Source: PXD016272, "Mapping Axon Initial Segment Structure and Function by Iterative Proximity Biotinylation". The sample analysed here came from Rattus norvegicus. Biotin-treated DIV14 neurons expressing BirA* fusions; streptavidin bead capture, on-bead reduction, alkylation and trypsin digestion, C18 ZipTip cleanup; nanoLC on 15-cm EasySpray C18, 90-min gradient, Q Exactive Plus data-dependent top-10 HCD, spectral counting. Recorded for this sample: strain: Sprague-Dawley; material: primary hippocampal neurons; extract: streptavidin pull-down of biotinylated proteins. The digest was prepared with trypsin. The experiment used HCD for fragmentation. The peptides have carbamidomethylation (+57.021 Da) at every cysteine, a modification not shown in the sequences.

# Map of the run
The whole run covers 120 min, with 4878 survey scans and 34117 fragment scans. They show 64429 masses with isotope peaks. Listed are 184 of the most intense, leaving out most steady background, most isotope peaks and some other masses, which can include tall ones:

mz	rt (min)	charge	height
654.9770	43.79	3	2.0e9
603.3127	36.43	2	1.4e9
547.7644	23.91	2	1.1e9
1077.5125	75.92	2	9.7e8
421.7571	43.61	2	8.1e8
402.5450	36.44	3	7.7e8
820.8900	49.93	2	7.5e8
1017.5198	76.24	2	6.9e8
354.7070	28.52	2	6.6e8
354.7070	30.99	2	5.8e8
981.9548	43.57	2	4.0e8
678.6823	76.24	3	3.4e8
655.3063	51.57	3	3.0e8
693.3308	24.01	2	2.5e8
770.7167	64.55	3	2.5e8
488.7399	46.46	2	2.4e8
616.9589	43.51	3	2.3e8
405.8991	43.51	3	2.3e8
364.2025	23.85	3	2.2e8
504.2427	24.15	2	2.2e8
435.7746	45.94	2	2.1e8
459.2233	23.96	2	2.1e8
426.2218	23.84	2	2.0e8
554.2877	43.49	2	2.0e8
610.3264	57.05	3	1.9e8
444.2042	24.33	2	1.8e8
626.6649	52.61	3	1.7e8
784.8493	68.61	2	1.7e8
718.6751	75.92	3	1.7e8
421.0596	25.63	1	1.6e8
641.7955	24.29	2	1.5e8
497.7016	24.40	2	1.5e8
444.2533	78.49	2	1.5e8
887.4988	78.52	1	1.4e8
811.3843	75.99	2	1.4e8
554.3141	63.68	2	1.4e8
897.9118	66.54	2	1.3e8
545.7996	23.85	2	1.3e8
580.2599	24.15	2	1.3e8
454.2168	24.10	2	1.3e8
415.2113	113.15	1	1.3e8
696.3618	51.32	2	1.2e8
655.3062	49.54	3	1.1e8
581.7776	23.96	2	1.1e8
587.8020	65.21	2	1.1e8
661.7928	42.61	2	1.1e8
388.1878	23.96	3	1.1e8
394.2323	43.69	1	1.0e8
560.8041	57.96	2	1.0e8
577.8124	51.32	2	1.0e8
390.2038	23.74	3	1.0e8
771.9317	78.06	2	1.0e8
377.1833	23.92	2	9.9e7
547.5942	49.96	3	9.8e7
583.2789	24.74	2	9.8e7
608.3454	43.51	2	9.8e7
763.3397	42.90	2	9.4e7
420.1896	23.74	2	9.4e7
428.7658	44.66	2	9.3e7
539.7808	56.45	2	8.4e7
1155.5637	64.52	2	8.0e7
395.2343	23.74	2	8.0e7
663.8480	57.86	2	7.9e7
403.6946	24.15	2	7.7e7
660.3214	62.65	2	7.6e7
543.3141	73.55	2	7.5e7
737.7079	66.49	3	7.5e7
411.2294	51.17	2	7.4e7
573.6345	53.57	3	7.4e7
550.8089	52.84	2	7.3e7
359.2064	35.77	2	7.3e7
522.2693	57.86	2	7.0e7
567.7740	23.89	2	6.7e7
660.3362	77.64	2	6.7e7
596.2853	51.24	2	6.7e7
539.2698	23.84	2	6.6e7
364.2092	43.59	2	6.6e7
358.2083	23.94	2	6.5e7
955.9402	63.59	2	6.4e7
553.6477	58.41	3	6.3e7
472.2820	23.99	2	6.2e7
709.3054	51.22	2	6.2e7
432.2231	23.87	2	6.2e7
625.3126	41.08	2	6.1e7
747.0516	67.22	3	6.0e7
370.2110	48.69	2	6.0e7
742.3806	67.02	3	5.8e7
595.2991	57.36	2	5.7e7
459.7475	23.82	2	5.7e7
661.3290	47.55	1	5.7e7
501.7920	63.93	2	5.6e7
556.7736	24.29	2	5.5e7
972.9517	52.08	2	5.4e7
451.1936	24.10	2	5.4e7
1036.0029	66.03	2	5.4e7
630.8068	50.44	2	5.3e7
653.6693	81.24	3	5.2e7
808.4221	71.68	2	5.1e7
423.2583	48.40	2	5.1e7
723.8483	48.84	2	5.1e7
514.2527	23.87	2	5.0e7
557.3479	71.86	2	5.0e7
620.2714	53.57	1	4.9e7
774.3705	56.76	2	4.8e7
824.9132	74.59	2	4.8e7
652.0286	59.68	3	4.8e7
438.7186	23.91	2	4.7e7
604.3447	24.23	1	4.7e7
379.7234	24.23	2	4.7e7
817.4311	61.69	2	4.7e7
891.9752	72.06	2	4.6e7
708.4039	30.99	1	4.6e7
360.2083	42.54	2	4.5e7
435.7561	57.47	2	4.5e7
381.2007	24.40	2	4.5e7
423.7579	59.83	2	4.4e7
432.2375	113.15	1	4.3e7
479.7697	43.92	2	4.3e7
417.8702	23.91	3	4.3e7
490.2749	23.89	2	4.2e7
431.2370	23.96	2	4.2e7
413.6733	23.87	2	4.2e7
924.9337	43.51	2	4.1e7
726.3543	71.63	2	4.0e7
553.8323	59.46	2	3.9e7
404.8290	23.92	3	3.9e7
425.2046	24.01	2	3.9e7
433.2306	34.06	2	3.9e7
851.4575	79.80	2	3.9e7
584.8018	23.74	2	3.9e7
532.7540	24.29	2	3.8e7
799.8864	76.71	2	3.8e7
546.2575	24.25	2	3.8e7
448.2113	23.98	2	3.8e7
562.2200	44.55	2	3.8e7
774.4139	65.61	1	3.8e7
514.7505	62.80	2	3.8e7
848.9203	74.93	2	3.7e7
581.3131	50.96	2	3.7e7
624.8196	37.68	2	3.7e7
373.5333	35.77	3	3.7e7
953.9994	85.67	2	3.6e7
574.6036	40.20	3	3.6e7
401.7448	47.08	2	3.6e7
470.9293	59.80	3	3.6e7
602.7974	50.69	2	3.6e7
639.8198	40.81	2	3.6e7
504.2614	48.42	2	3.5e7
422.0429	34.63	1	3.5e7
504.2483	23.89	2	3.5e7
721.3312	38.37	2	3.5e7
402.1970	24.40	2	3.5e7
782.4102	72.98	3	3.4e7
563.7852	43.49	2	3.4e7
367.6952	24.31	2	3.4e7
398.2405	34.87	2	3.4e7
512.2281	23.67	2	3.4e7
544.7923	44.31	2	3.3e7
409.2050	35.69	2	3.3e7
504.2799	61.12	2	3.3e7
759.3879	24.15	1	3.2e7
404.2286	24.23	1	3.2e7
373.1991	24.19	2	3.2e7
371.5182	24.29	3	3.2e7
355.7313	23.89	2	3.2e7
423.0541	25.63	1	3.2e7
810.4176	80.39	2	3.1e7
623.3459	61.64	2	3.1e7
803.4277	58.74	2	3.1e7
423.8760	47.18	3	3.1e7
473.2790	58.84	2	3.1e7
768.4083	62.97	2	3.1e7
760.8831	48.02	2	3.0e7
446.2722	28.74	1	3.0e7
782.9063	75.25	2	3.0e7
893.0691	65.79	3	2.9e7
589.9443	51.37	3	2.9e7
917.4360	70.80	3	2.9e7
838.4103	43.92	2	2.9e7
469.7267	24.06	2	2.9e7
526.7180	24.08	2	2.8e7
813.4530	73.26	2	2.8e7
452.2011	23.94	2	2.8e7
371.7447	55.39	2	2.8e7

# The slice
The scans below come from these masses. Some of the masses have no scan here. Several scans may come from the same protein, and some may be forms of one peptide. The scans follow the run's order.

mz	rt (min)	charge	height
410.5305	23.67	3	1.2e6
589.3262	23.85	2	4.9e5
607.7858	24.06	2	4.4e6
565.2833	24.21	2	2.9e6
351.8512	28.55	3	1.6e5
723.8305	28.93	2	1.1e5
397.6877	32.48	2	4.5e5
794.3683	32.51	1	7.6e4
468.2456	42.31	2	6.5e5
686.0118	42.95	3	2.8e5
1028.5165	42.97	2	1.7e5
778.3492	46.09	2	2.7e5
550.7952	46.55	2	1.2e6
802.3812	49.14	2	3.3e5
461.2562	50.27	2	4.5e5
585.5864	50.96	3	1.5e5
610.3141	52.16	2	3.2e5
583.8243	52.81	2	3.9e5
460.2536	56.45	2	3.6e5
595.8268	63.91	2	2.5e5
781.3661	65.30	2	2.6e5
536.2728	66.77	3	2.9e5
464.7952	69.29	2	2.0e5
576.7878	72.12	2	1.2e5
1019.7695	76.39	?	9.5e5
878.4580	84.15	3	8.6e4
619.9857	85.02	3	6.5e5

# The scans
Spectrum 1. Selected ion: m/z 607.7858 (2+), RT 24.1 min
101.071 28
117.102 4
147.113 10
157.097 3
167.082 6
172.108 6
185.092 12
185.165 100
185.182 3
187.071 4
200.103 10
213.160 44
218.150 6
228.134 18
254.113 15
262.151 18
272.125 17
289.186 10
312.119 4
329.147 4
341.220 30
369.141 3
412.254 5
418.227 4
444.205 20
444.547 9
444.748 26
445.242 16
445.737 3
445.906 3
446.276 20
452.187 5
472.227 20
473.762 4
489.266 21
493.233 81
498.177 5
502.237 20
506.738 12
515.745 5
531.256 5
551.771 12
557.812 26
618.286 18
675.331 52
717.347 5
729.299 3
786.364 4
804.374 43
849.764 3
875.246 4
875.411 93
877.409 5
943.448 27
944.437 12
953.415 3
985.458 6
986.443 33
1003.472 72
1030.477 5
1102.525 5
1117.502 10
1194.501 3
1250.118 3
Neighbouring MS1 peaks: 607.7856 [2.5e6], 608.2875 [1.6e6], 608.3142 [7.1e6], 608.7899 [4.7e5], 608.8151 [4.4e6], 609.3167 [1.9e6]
Fragment matches: 262.151 (y2) | 531.256 (y5) | 618.286 (y6) | 717.347 (y7) | 943.448 (y9) | 472.227 (y9^2) | 1030.477 (y10) | 515.745 (y10^2) | 1117.502 (y11) | 185.092 (b2) | 272.125 (b3) | 953.415 (b10) | 506.738 (y10-18^2) | 167.082 (b2-18) | 254.113 (b3-18) | 157.097 (a2)
Rank 1: PSSPEVSGPDSR (almost certain)
Source protein: Tyrosine-protein phosphatase non-receptor type substrate 1 (Sirpa, P97710)

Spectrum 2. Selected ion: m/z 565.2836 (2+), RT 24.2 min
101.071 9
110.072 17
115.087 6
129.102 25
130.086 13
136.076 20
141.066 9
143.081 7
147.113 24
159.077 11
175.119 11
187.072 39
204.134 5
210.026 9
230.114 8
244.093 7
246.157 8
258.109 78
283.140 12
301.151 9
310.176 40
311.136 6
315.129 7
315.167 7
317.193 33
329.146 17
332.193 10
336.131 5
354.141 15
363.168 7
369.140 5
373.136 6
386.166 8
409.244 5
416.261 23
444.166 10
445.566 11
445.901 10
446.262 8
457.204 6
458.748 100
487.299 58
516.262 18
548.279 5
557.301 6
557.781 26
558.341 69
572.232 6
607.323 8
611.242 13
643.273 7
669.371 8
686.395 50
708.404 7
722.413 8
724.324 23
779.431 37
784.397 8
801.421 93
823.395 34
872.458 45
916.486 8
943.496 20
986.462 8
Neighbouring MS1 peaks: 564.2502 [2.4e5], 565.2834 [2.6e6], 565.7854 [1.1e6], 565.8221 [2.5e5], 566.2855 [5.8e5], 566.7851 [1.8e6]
Fragment matches: 175.119 (y1) | 246.157 (y2) | 317.193 (y3) | 416.261 (y4) | 487.299 (y5) | 558.341 (y6) | 686.395 (y7) | 801.421 (y8) | 872.458 (y9) | 943.496 (y10) | 187.072 (b2) | 258.109 (b3) | 329.146 (b4) | 572.232 (b6) | 643.273 (b7) | 669.371 (y7-17) | 784.397 (y8-17) | 311.136 (b4-18) | 159.077 (a2) | 230.114 (a3) | 301.151 (a4) | 115.087 (int AA-28) | 143.081 (int AA) | 244.093 (int DQ) | 315.129 (int ADQ) | 373.136 (int DAAD) | 386.166 (int AADQ) | 101.071 (Imm-Q)
Rank 1: ADAADQAAVAAR (almost certain)
Source protein: Junctophilin (Jph1, A6JF93)

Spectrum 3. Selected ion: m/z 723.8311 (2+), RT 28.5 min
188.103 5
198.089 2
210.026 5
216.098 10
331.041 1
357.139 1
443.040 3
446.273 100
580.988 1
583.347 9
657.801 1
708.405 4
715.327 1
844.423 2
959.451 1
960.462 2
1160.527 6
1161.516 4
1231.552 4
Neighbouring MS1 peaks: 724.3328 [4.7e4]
Fragment matches: 583.347 (y5) | 844.423 (y7) | 959.451 (y8) | 1160.527 (y10) | 1231.552 (y11) | 216.098 (b2) | 657.801 (y12-18^2) | 198.089 (b2-18) | 357.139 (b4-17) | 188.103 (a2)
Rank 1: NTASNDTCPPLEK (highly likely)
Source protein: Junctophilin (Jph1, A6JF93)

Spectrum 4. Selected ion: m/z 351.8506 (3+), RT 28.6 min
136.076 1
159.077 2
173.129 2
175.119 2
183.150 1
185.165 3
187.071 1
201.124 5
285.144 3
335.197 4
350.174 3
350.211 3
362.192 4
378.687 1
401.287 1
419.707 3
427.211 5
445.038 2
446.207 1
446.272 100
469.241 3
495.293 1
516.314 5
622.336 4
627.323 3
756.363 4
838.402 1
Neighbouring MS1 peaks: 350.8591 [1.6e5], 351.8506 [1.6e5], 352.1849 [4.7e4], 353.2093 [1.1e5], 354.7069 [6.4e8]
Fragment matches: 175.119 (y1) | 627.323 (y5) | 756.363 (y6) | 378.687 (y6^2) | 285.144 (y7^3) | 201.124 (b2) | 173.129 (a2)
Rank 1: LSPEDIHSR (highly likely)
Source protein: Tyrosine-protein phosphatase non-receptor type substrate 1 (Sirpa, P97710)

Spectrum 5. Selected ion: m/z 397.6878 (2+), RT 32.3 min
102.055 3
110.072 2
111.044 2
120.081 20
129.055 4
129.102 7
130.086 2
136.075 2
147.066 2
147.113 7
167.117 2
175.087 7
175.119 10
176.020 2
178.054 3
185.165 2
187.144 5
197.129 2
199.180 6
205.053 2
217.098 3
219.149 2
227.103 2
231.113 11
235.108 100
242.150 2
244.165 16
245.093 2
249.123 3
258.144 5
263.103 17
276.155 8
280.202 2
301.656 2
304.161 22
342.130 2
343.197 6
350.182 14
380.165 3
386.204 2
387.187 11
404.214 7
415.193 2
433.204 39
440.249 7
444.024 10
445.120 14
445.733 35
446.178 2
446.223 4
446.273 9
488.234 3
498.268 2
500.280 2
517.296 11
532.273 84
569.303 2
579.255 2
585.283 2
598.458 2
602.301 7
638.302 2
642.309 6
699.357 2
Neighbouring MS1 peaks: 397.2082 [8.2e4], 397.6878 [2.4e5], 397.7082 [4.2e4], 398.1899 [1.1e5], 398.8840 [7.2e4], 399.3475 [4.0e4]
Fragment matches: 147.113 (y1) | 276.155 (y2) | 404.214 (y3) | 532.273 (y5) | 263.103 (b2) | 129.102 (y1-18) | 130.086 (y1-17) | 258.144 (y2-18) | 386.204 (y3-18) | 387.187 (y3-17) | 245.093 (b2-18) | 235.108 (a2) | 102.055 (Imm-E) | 120.081 (Imm-F)
Rank 1: FDGAQEK (highly likely)
Source protein: Protein unc-13 homolog A (Unc13a, Q62768)

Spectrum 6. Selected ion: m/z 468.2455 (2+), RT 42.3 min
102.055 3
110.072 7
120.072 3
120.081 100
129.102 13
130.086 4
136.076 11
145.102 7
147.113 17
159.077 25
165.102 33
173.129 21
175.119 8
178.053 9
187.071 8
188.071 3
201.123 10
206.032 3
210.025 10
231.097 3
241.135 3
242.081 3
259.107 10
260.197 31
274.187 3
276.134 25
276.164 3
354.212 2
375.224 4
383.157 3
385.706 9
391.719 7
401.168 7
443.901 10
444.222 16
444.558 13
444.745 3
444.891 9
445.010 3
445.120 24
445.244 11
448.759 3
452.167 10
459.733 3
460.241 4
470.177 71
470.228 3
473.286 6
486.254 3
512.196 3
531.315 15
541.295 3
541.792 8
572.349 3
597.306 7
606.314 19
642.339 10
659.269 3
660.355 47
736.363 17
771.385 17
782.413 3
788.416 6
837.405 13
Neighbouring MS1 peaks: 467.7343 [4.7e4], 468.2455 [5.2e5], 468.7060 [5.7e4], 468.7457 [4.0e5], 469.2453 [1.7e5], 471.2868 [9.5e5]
Fragment matches: 147.113 (y1) | 260.197 (y2) | 375.224 (y3) | 531.315 (y5) | 660.355 (y6) | 788.416 (y7) | 276.134 (b2) | 129.102 (y1-18) | 130.086 (y1-17) | 771.385 (y7-17) | 385.706 (y7-18^2) | 259.107 (b2-17) | 659.269 (b6-17) | 459.733 (precursor-17^2) | 401.168 (int EGVD) | 102.055 (Imm-E) | 120.081 (Imm-F)
Rank 1: FQEGVDIK (almost certain)
Source protein: Junctophilin (Jph1, A6JF93)

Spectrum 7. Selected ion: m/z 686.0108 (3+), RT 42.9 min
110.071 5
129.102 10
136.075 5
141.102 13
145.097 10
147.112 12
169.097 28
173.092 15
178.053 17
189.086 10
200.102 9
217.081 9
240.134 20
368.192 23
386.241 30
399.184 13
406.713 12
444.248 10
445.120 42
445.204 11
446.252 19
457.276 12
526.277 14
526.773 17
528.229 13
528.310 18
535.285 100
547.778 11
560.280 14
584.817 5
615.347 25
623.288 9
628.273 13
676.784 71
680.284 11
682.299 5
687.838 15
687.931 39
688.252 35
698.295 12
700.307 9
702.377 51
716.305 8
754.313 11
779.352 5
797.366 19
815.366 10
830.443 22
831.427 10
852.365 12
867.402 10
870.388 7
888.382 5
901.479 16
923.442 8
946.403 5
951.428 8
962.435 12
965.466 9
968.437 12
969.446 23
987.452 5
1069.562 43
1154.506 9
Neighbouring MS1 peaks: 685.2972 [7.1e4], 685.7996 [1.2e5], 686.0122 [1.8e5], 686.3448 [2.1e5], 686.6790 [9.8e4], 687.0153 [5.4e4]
Fragment matches: 147.112 (y1) | 145.097 (y3^2) | 386.241 (y4) | 457.276 (y5) | 528.310 (y6) | 615.347 (y7) | 702.377 (y8) | 830.443 (y9) | 901.479 (y10) | 1069.562 (y12) | 535.285 (y12^2) | 584.817 (y13^2) | 173.092 (b2) | 700.307 (b7) | 888.382 (b9) | 987.452 (b10) | 129.102 (y1-18) | 406.713 (y9-18^2) | 526.277 (y12-18^2) | 526.773 (y12-17^2) | 682.299 (b7-18) | 870.388 (b9-18) | 969.446 (b10-18) | 141.102 (int PA-28) | 169.097 (int PA) | 189.086 (int ST) | 200.102 (int AQ) | 217.081 (int ES) | 240.134 (int PAA) | 368.192 (int PAAQ) | 399.184 (int PATE) | 528.229 (int PATEE)
Rank 1: ATPATEESTVPAAQSSAAPAAK (almost certain)
Source protein: CaM kinase-like vesicle-associated protein (Camkv, Q63092)

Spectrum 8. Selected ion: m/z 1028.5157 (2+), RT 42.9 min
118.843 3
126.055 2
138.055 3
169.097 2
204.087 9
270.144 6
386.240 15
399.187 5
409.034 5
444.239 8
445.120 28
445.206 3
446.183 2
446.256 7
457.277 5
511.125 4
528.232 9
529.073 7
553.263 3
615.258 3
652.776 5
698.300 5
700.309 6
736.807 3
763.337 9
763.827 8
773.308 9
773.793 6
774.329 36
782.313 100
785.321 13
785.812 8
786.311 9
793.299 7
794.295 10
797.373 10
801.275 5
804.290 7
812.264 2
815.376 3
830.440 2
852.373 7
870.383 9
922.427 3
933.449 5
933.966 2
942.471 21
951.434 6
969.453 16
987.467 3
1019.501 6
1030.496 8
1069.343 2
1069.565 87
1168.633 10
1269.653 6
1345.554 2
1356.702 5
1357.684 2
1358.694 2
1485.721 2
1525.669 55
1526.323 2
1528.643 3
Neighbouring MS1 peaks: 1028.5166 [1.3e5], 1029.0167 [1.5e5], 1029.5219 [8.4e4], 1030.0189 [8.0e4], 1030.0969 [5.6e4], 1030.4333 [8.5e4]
The same neutral mass as scan 7, in a different charge state and at about the same time. The peaks in common include that scan's b7, b10, y4, y5, y9 and y12.
Fragment matches: 386.240 (y4) | 457.277 (y5) | 830.440 (y9) | 1069.565 (y12) | 1168.633 (y13) | 1356.702 (y15) | 942.471 (y20^2) | 270.144 (b3) | 700.309 (b7) | 987.467 (b10) | 933.966 (y20-17^2) | 553.263 (b6-18) | 870.383 (b9-18) | 969.453 (b10-18) | 1019.501 (precursor-18^2) | 399.187 (int PATE) | 528.232 (int PATEE) | 615.258 (int PATEES)
Rank 1: ATPATEESTVPAAQSSAAPAAK (highly likely)
Source protein: CaM kinase-like vesicle-associated protein (Camkv, Q63092)

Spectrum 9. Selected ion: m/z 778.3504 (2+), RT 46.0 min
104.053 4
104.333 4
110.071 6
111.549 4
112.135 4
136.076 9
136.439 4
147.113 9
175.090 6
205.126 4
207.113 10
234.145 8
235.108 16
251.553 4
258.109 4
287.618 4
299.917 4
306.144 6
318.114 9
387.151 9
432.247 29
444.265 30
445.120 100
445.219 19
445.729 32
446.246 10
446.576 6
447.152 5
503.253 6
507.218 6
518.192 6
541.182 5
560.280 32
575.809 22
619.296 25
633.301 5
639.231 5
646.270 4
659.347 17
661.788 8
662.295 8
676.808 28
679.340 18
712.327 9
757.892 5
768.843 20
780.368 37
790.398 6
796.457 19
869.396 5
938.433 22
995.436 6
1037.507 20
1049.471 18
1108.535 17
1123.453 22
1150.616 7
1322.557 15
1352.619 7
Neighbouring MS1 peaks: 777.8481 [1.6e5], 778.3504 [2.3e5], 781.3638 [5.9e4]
Fragment matches: no assignments
Rank 1: no peptide assigned

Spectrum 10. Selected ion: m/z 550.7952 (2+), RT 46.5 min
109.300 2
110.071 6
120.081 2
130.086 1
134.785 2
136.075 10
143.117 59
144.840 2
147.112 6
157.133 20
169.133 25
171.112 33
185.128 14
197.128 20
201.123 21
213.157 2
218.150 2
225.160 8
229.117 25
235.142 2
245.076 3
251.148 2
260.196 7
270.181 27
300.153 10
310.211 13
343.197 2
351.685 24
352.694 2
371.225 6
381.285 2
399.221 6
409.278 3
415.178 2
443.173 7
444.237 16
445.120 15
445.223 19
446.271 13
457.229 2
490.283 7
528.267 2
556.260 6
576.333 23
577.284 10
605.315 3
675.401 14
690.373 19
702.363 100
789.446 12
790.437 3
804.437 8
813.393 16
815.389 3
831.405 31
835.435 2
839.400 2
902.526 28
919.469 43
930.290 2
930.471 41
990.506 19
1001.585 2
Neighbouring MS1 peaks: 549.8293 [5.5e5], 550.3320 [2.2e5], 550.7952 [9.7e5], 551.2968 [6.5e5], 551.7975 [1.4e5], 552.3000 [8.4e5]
Fragment matches: 147.112 (y1) | 260.196 (y2) | 490.283 (y4) | 605.315 (y5) | 702.363 (y6) | 351.685 (y6^2) | 831.405 (y7) | 930.471 (y8) | 171.112 (b2) | 270.181 (b3) | 399.221 (b4) | 130.086 (y1-17) | 371.225 (y3-18) | 813.393 (y7-18) | 457.229 (y8-17^2) | 143.117 (a2) | 201.123 (int VE-28) | 213.157 (int IV) | 229.117 (int VE) | 443.173 (int EPDT) | 556.260 (int PDTEI)
Rank 1: GIVEPDTEIK (almost certain)
Source protein: Tyrosine-protein phosphatase non-receptor type substrate 1 (Sirpa, P97710)

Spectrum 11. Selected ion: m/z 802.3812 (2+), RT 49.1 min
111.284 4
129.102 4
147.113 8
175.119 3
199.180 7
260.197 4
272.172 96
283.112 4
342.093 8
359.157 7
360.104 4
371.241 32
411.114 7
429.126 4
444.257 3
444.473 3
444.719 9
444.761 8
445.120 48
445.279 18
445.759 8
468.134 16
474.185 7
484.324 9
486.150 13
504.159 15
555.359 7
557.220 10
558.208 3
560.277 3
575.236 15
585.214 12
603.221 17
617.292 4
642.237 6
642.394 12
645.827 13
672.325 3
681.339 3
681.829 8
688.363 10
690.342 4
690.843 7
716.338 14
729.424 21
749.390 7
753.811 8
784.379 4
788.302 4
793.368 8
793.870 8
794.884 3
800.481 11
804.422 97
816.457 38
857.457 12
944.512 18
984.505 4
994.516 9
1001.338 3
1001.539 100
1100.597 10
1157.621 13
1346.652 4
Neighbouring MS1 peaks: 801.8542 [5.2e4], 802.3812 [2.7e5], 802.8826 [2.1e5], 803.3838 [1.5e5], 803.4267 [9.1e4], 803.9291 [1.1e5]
Fragment matches: 175.119 (y1) | 272.172 (y2) | 371.241 (y3) | 484.324 (y4) | 555.359 (y5) | 642.394 (y6) | 729.424 (y7) | 816.457 (y8) | 944.512 (y9) | 1001.539 (y10) | 1100.597 (y11) | 1157.621 (y12) | 360.104 (b3) | 504.159 (b5) | 603.221 (b6) | 788.302 (b8) | 984.505 (y10-17) | 342.093 (b3-18) | 429.126 (b4-18) | 486.150 (b5-18) | 585.214 (b6-18) | 642.237 (b7-18) | 793.368 (precursor-18^2) | 793.870 (precursor-17^2) | 359.157 (int DSGV)
Rank 1: EDDSGVGQSSSALVPR (almost certain)
Source protein: Junctophilin (Jph1, A6JF93)

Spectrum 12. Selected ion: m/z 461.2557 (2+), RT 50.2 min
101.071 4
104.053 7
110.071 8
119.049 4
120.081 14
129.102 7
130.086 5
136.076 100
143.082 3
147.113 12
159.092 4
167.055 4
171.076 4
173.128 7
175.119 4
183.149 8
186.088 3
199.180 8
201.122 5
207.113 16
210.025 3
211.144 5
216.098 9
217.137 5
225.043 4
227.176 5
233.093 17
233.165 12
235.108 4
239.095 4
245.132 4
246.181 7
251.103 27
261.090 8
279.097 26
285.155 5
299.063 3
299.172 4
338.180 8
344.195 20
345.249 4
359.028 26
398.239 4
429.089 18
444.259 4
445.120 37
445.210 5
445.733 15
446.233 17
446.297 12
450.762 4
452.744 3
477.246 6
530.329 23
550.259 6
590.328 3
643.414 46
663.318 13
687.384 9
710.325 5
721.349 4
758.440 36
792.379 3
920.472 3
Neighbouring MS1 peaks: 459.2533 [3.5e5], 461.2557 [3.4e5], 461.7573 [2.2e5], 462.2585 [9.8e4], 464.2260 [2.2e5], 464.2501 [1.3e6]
Fragment matches: 147.113 (y1) | 246.181 (y2) | 345.249 (y3) | 530.329 (y5) | 643.414 (y6) | 758.440 (y7) | 279.097 (b2) | 129.102 (y1-18) | 130.086 (y1-17) | 261.090 (b2-18) | 251.103 (a2) | 452.744 (precursor-17^2) | 186.088 (int GQ) | 285.155 (int GQV) | 299.172 (int LGQ) | 398.239 (int LGQV) | 101.071 (Imm-Q) | 136.076 (Imm-Y)
Rank 1: YDLGQVVK (almost certain)
Source protein: CaM kinase-like vesicle-associated protein (Camkv, Q63092)

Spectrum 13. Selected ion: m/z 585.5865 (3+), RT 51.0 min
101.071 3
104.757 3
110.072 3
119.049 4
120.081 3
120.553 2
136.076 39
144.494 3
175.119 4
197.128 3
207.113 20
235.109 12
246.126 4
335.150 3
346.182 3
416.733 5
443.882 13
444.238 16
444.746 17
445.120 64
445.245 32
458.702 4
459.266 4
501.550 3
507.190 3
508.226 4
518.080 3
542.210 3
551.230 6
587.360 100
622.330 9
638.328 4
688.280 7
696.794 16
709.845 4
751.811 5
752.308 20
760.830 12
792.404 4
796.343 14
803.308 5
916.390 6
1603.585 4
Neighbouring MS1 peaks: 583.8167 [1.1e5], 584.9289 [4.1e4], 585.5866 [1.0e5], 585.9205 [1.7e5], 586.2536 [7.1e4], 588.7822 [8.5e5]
Fragment matches: 175.119 (y1) | 335.150 (y2) | 551.230 (y4) | 688.280 (y5) | 803.308 (y6) | 916.390 (y7) | 458.702 (y7^2) | 508.226 (y8^2) | 696.794 (y11^2) | 760.830 (y12^2) | 796.343 (y13^2) | 235.109 (b2) | 751.811 (y12-18^2) | 752.308 (y12-17^2) | 207.113 (a2) | 101.071 (Imm-Q) | 110.072 (Imm-H) | 120.081 (Imm-F) | 136.076 (Imm-Y)
Rank 1: YAQDDFVLDHSECR (almost certain)
Source protein: Serine/threonine-protein kinase DCLK2 (Dclk2, Q5MPA9)

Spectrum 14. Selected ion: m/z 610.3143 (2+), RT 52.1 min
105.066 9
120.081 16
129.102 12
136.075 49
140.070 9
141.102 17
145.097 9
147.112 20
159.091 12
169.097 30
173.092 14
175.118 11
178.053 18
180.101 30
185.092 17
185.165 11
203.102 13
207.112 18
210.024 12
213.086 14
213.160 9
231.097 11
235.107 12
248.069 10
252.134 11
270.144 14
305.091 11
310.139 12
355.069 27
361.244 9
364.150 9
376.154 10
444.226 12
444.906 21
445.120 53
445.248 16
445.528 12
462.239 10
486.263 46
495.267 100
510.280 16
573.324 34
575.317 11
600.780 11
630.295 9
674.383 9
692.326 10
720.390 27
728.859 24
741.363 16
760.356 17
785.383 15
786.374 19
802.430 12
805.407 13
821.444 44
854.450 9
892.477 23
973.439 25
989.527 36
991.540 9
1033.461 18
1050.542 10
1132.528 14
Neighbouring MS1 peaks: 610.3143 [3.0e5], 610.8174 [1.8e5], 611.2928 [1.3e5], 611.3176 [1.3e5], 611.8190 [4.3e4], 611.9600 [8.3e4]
Fragment matches: 147.112 (y1) | 361.244 (y3) | 573.324 (y5) | 720.390 (y6) | 821.444 (y7) | 892.477 (y8) | 989.527 (y9) | 495.267 (y9^2) | 231.097 (b2) | 129.102 (y1-18) | 486.263 (y9-18^2) | 213.086 (b2-18) | 310.139 (b3-18) | 203.102 (a2) | 252.134 (int TPA-18) | 270.144 (int TPA) | 120.081 (Imm-F)
Rank 1: ETPATFPDTIK (almost certain)
Source protein: Neurobeachin (Nbea, A0A8I6AP41)

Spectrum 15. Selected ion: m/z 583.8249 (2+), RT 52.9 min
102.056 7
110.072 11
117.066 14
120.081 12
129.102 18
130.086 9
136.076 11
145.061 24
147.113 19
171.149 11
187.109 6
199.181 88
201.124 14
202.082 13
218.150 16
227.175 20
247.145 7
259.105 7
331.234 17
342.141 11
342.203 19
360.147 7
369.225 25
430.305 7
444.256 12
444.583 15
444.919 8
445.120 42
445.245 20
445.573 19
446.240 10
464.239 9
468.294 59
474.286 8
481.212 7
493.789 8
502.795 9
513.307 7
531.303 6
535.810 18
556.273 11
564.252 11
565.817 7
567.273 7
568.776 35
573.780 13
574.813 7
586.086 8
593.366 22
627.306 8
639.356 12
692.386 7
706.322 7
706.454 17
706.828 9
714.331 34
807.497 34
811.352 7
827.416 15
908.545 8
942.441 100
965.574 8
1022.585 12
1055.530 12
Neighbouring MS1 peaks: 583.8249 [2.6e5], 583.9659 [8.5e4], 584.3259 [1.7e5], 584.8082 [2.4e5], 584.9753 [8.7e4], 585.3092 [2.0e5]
Fragment matches: 147.113 (y1) | 218.150 (y2) | 331.234 (y3) | 430.305 (y4) | 593.366 (y5) | 706.454 (y6) | 807.497 (y7) | 908.545 (y8) | 965.574 (y9) | 1022.585 (y10) | 145.061 (b2) | 202.082 (b3) | 259.105 (b4) | 129.102 (y1-18) | 130.086 (y1-17) | 201.124 (y2-17) | 474.286 (y9-18^2) | 502.795 (y10-18^2) | 531.303 (y11-18^2) | 342.141 (b5-18) | 556.273 (b7-18) | 117.066 (a2) | 136.076 (Imm-Y)
Rank 1: SGGGTTLYVLAK (almost certain)
Source protein: Tyrosine-protein phosphatase non-receptor type substrate 1 (Sirpa, P97710)

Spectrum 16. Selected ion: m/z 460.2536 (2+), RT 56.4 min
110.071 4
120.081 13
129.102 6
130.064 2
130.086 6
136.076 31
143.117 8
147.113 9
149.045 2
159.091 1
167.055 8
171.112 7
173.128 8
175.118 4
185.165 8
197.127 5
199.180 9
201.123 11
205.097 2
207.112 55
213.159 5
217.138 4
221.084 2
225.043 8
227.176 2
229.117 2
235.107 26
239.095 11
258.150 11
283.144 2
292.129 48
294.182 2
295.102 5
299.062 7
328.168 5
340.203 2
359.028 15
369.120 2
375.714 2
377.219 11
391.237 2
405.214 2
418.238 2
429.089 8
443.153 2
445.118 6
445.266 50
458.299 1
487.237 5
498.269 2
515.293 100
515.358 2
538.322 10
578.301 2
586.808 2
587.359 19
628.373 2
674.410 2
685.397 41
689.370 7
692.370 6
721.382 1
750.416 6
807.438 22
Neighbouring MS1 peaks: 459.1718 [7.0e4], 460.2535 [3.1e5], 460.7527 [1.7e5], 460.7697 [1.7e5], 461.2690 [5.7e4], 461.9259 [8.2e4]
Fragment matches: no assignments
Rank 1: unidentified

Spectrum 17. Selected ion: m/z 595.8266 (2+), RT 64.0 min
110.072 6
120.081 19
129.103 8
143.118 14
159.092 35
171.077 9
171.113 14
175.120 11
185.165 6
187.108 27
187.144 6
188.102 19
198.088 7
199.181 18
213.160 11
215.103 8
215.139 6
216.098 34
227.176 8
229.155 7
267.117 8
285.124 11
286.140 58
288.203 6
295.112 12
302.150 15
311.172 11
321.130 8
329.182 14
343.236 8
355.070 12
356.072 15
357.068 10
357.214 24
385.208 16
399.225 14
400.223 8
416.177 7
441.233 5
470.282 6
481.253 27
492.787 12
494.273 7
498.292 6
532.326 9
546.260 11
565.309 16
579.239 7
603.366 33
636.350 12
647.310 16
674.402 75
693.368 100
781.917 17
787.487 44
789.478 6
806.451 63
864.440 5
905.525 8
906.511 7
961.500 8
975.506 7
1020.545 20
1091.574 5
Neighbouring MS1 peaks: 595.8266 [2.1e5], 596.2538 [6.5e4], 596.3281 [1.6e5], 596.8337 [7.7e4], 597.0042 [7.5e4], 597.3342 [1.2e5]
Fragment matches: 175.120 (y1) | 494.273 (y4) | 565.309 (y5) | 636.350 (y6) | 693.368 (y7) | 806.451 (y8) | 905.525 (y9) | 1020.545 (y10) | 171.113 (b2) | 286.140 (b3) | 385.208 (b4) | 498.292 (b5) | 143.118 (a2) | 357.214 (a4) | 399.225 (int ADVL) | 120.081 (Imm-F)
Rank 1: VADVLGAAFATR (highly likely)
Source protein: Deubiquitinating protein VCPIP1 (Vcpip1, Q8CF97)

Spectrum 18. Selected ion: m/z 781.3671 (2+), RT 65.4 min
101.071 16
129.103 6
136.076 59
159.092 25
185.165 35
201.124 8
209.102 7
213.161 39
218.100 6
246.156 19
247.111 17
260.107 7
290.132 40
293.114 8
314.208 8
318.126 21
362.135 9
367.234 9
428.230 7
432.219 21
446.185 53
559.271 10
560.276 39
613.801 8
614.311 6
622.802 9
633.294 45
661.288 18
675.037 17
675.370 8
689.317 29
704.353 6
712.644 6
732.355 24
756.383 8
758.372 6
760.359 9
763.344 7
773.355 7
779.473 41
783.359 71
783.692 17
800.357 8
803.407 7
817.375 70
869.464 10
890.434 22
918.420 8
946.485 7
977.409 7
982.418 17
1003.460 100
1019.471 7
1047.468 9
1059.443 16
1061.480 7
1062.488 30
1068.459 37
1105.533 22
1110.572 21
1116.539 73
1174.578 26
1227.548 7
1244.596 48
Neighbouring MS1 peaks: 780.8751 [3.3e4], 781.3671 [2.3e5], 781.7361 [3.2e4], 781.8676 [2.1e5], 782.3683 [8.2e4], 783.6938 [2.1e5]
Fragment matches: 246.156 (y2) | 432.219 (y4) | 560.276 (y5) | 689.317 (y6) | 817.375 (y7) | 1003.460 (y8) | 1116.539 (y9) | 1244.596 (y10) | 622.802 (y10^2) | 318.126 (b2) | 446.185 (b3) | 559.271 (b4) | 800.357 (y7-17) | 613.801 (y10-18^2) | 290.132 (a2) | 260.107 (int MQ) | 428.230 (int QLW) | 101.071 (Imm-Q) | 159.092 (Imm-W)
Rank 1: WMQLWQEQGEAR (almost certain)
Source protein: NT-3 growth factor receptor (Ntrk3, Q03351)

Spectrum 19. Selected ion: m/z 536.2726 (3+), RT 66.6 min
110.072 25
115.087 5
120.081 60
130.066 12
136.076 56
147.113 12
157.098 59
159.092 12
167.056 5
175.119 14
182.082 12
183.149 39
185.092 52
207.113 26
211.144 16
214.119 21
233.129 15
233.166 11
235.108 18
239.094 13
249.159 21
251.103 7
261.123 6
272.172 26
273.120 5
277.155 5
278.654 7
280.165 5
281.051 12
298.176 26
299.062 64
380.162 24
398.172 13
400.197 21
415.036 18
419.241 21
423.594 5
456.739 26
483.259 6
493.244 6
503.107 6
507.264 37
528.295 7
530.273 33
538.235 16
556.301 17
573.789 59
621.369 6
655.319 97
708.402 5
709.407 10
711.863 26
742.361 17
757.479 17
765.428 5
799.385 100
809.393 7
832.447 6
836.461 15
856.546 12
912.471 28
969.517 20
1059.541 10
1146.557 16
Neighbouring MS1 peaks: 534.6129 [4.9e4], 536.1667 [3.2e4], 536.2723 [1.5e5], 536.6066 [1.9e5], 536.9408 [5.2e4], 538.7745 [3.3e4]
Fragment matches: 175.119 (y1) | 272.172 (y2) | 419.241 (y3) | 556.301 (y4) | 278.654 (y4^2) | 742.361 (y6) | 799.385 (y7) | 400.197 (y7^2) | 912.471 (y8) | 456.739 (y8^2) | 1059.541 (y9) | 530.273 (y9^2) | 573.789 (y10^2) | 655.319 (y11^2) | 711.863 (y12^2) | 507.264 (y13^3) | 185.092 (b2) | 298.176 (b3) | 280.165 (b3-18) | 157.098 (a2) | 183.149 (int PI-28) | 207.113 (int SF-28) | 211.144 (int PI) | 235.108 (int SF) | 249.159 (int IY-28) | 251.103 (int YS) | 277.155 (int IY) | 380.162 (int YSF-18) | 398.172 (int YSF) | 110.072 (Imm-H) | 120.081 (Imm-F) | 136.076 (Imm-Y)
Rank 1: SPIYSFIGGEHFPR (almost certain)
Source protein: Tyrosine-protein phosphatase non-receptor type substrate 1 (Sirpa, P97710)

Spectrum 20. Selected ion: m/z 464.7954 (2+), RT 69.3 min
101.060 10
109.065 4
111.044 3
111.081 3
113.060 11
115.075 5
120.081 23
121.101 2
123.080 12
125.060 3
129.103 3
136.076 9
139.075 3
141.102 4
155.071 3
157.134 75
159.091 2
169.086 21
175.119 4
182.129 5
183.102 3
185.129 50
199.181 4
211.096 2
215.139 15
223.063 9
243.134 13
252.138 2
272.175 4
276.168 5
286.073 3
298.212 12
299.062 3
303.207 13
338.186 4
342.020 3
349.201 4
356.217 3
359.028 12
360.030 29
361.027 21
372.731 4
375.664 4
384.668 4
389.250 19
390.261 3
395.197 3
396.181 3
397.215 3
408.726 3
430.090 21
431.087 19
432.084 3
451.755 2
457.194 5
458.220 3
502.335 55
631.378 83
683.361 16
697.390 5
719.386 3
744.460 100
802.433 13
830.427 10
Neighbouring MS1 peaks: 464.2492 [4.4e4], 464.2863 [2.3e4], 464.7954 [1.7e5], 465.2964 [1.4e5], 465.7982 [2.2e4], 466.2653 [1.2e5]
Fragment matches: 175.119 (y1) | 276.168 (y2) | 389.250 (y3) | 502.335 (y4) | 631.378 (y5) | 744.460 (y6) | 372.731 (y6^2) | 185.129 (b2) | 298.212 (b3) | 157.134 (a2) | 215.139 (int LT) | 243.134 (int LE) | 356.217 (int LLE)
Rank 1: ALLELLTR (highly likely)

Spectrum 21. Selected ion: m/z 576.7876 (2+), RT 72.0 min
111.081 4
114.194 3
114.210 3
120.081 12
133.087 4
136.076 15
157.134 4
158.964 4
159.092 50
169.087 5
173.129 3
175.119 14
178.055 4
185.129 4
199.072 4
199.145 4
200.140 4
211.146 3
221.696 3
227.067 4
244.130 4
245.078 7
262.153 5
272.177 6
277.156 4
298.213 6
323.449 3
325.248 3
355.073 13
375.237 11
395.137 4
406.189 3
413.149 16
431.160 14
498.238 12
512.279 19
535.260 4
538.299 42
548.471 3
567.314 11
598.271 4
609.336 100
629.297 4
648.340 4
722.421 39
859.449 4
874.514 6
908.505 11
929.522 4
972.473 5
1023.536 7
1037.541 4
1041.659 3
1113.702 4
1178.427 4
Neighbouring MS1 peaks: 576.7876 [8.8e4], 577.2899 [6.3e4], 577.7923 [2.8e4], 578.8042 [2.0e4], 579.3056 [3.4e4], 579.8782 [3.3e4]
Fragment matches: 175.119 (y1) | 262.153 (y2) | 375.237 (y3) | 538.299 (y4) | 609.336 (y5) | 722.421 (y6) | 908.505 (y7) | 1023.536 (y8) | 245.078 (b2) | 431.160 (b3) | 227.067 (b2-18) | 413.149 (b3-18) | 157.134 (int IA-28) | 185.129 (int IA) | 277.156 (int YI) | 136.076 (Imm-Y) | 159.092 (Imm-W)
Rank 1: EDWIAYISR (almost certain)
Source protein: non-specific serine/threonine protein kinase (Map4k4, A0A0G2K7W4)

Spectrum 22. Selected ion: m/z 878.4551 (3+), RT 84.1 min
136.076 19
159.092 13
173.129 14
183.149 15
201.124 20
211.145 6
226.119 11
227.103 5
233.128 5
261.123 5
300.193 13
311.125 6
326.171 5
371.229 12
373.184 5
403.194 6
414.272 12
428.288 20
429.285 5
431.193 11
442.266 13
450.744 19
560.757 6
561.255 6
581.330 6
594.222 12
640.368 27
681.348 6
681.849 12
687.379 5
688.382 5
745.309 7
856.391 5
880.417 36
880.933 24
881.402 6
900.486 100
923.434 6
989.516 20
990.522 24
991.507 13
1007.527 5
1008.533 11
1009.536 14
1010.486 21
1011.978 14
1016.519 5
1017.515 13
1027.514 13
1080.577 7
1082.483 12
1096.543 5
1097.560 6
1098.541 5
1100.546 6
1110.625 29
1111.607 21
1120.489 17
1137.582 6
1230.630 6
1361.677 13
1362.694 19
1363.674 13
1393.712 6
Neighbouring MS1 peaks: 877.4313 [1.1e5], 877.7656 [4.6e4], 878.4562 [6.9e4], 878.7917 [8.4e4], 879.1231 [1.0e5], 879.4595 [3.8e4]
Fragment matches: 428.288 (y4) | 640.368 (y6) | 900.486 (y8) | 450.744 (y8^2) | 1110.625 (y10) | 1096.543 (y20^2) | 201.124 (b2) | 300.193 (b3) | 371.229 (b4) | 442.266 (b5) | 173.129 (a2) | 414.272 (a5) | 326.171 (int PVE) | 136.076 (Imm-Y)
Rank 1: SLVAAPVEIAECGPEPIPYPDPALK (highly likely)
Source protein: Neurobeachin (Nbea, A0A8I6AP41)

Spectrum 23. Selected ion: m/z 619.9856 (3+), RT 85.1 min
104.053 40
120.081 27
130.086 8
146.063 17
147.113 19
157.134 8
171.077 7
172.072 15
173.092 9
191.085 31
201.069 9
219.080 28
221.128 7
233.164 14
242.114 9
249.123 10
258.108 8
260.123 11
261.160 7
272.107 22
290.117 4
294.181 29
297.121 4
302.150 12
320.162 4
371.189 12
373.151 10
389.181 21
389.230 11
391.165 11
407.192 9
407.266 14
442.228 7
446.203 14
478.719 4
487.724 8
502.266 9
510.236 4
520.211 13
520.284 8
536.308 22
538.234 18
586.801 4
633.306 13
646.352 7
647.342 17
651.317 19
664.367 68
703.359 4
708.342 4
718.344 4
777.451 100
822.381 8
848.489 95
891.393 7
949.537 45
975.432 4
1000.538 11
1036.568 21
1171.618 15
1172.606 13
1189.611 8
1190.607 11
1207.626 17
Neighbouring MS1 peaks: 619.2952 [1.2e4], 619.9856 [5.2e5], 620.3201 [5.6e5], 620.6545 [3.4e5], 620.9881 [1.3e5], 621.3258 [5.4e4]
Fragment matches: 147.113 (y1) | 294.181 (y2) | 407.266 (y3) | 536.308 (y4) | 664.367 (y5) | 777.451 (y6) | 389.230 (y6^2) | 848.489 (y7) | 949.537 (y8) | 1036.568 (y9) | 1207.626 (y11) | 219.080 (b2) | 290.117 (b3) | 391.165 (b4) | 538.234 (b5) | 651.317 (b6) | 708.342 (b7) | 822.381 (b8) | 130.086 (y1-17) | 646.352 (y5-18) | 647.342 (y5-17) | 1190.607 (y11-17) | 201.069 (b2-18) | 272.107 (b3-18) | 373.151 (b4-18) | 633.306 (b6-18) | 191.085 (a2) | 510.236 (a5) | 172.072 (int GN) | 173.092 (int AT) | 221.128 (int TF-28) | 233.164 (int FI-28) | 242.114 (int SAT-18) | 249.123 (int TF) | 258.108 (int QE) | 260.123 (int SAT) | 261.160 (int FI) | 302.150 (int ATF-18) | 320.162 (int ATF) | 407.192 (int SATF) | 442.228 (int AIQE) | 104.053 (Imm-M) | 120.081 (Imm-F)
Rank 1: MSATFIGNSTAIQELFK (more likely than not); else M[Oxidation]AATFIGNSTAIQELFK (less likely)
Source protein: Tubulin beta-2A chain (Tubb2a, P85108) (or a close relative), if the peptide is right

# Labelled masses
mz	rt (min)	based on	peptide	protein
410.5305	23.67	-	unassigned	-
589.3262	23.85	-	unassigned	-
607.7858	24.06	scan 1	PSSPEVSGPDSR	Sirpa
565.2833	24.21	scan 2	ADAADQAAVAAR	Jph1
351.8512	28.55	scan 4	LSPEDIHSR	Sirpa
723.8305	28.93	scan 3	NTASNDTCPPLEK	Jph1
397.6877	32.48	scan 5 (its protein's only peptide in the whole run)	FDGAQEK	Unc13a (rests on one peptide)
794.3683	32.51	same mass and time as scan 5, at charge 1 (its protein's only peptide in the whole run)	FDGAQEK	Unc13a (rests on one peptide)
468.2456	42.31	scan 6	FQEGVDIK	Jph1
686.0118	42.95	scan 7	ATPATEESTVPAAQSSAAPAAK	Camkv
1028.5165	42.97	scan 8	ATPATEESTVPAAQSSAAPAAK	Camkv
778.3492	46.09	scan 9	unassigned	-
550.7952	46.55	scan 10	GIVEPDTEIK	Sirpa
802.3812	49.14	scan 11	EDDSGVGQSSSALVPR	Jph1
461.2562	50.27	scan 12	YDLGQVVK	Camkv
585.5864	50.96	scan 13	YAQDDFVLDHSECR	Dclk2
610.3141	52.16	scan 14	ETPATFPDTIK	Nbea
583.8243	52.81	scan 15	SGGGTTLYVLAK	Sirpa
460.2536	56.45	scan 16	unassigned	-
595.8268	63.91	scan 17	VADVLGAAFATR	Vcpip1
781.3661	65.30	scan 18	WMQLWQEQGEAR	Ntrk3
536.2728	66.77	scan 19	SPIYSFIGGEHFPR	Sirpa
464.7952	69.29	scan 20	ALLELLTR	-
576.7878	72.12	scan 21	EDWIAYISR	Map4k4
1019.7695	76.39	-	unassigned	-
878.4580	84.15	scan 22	SLVAAPVEIAECGPEPIPYPDPALK	Nbea
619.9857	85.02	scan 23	MSATFIGNSTAIQELFK (uncertain)	Tubb2a (or a close relative), if the peptide is right

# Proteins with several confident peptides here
- Scans 1, 4, 10, 15 and 19: 5 peptides of Tyrosine-protein phosphatase non-receptor type substrate 1 (Sirpa, P97710). These scans cover residues 77-90, 128-161 and 218-226 of its 509 residues.
- Scans 2, 3, 6 and 11: 4 peptides of Junctophilin (Jph1, A6JF93). These scans cover residues 388-399, 428-435, 567-582 and 618-630 of its 660 residues.
- Scans 7, 8 and 12: 2 peptides of CaM kinase-like vesicle-associated protein (Camkv, Q63092). These scans cover residues 24-31 and 437-458 of its 504 residues.
- Scans 14 and 22: 2 peptides of Neurobeachin (Nbea, A0A8I6AP41). These scans cover residues 1632-1642 and 1738-1762 of its 2956 residues.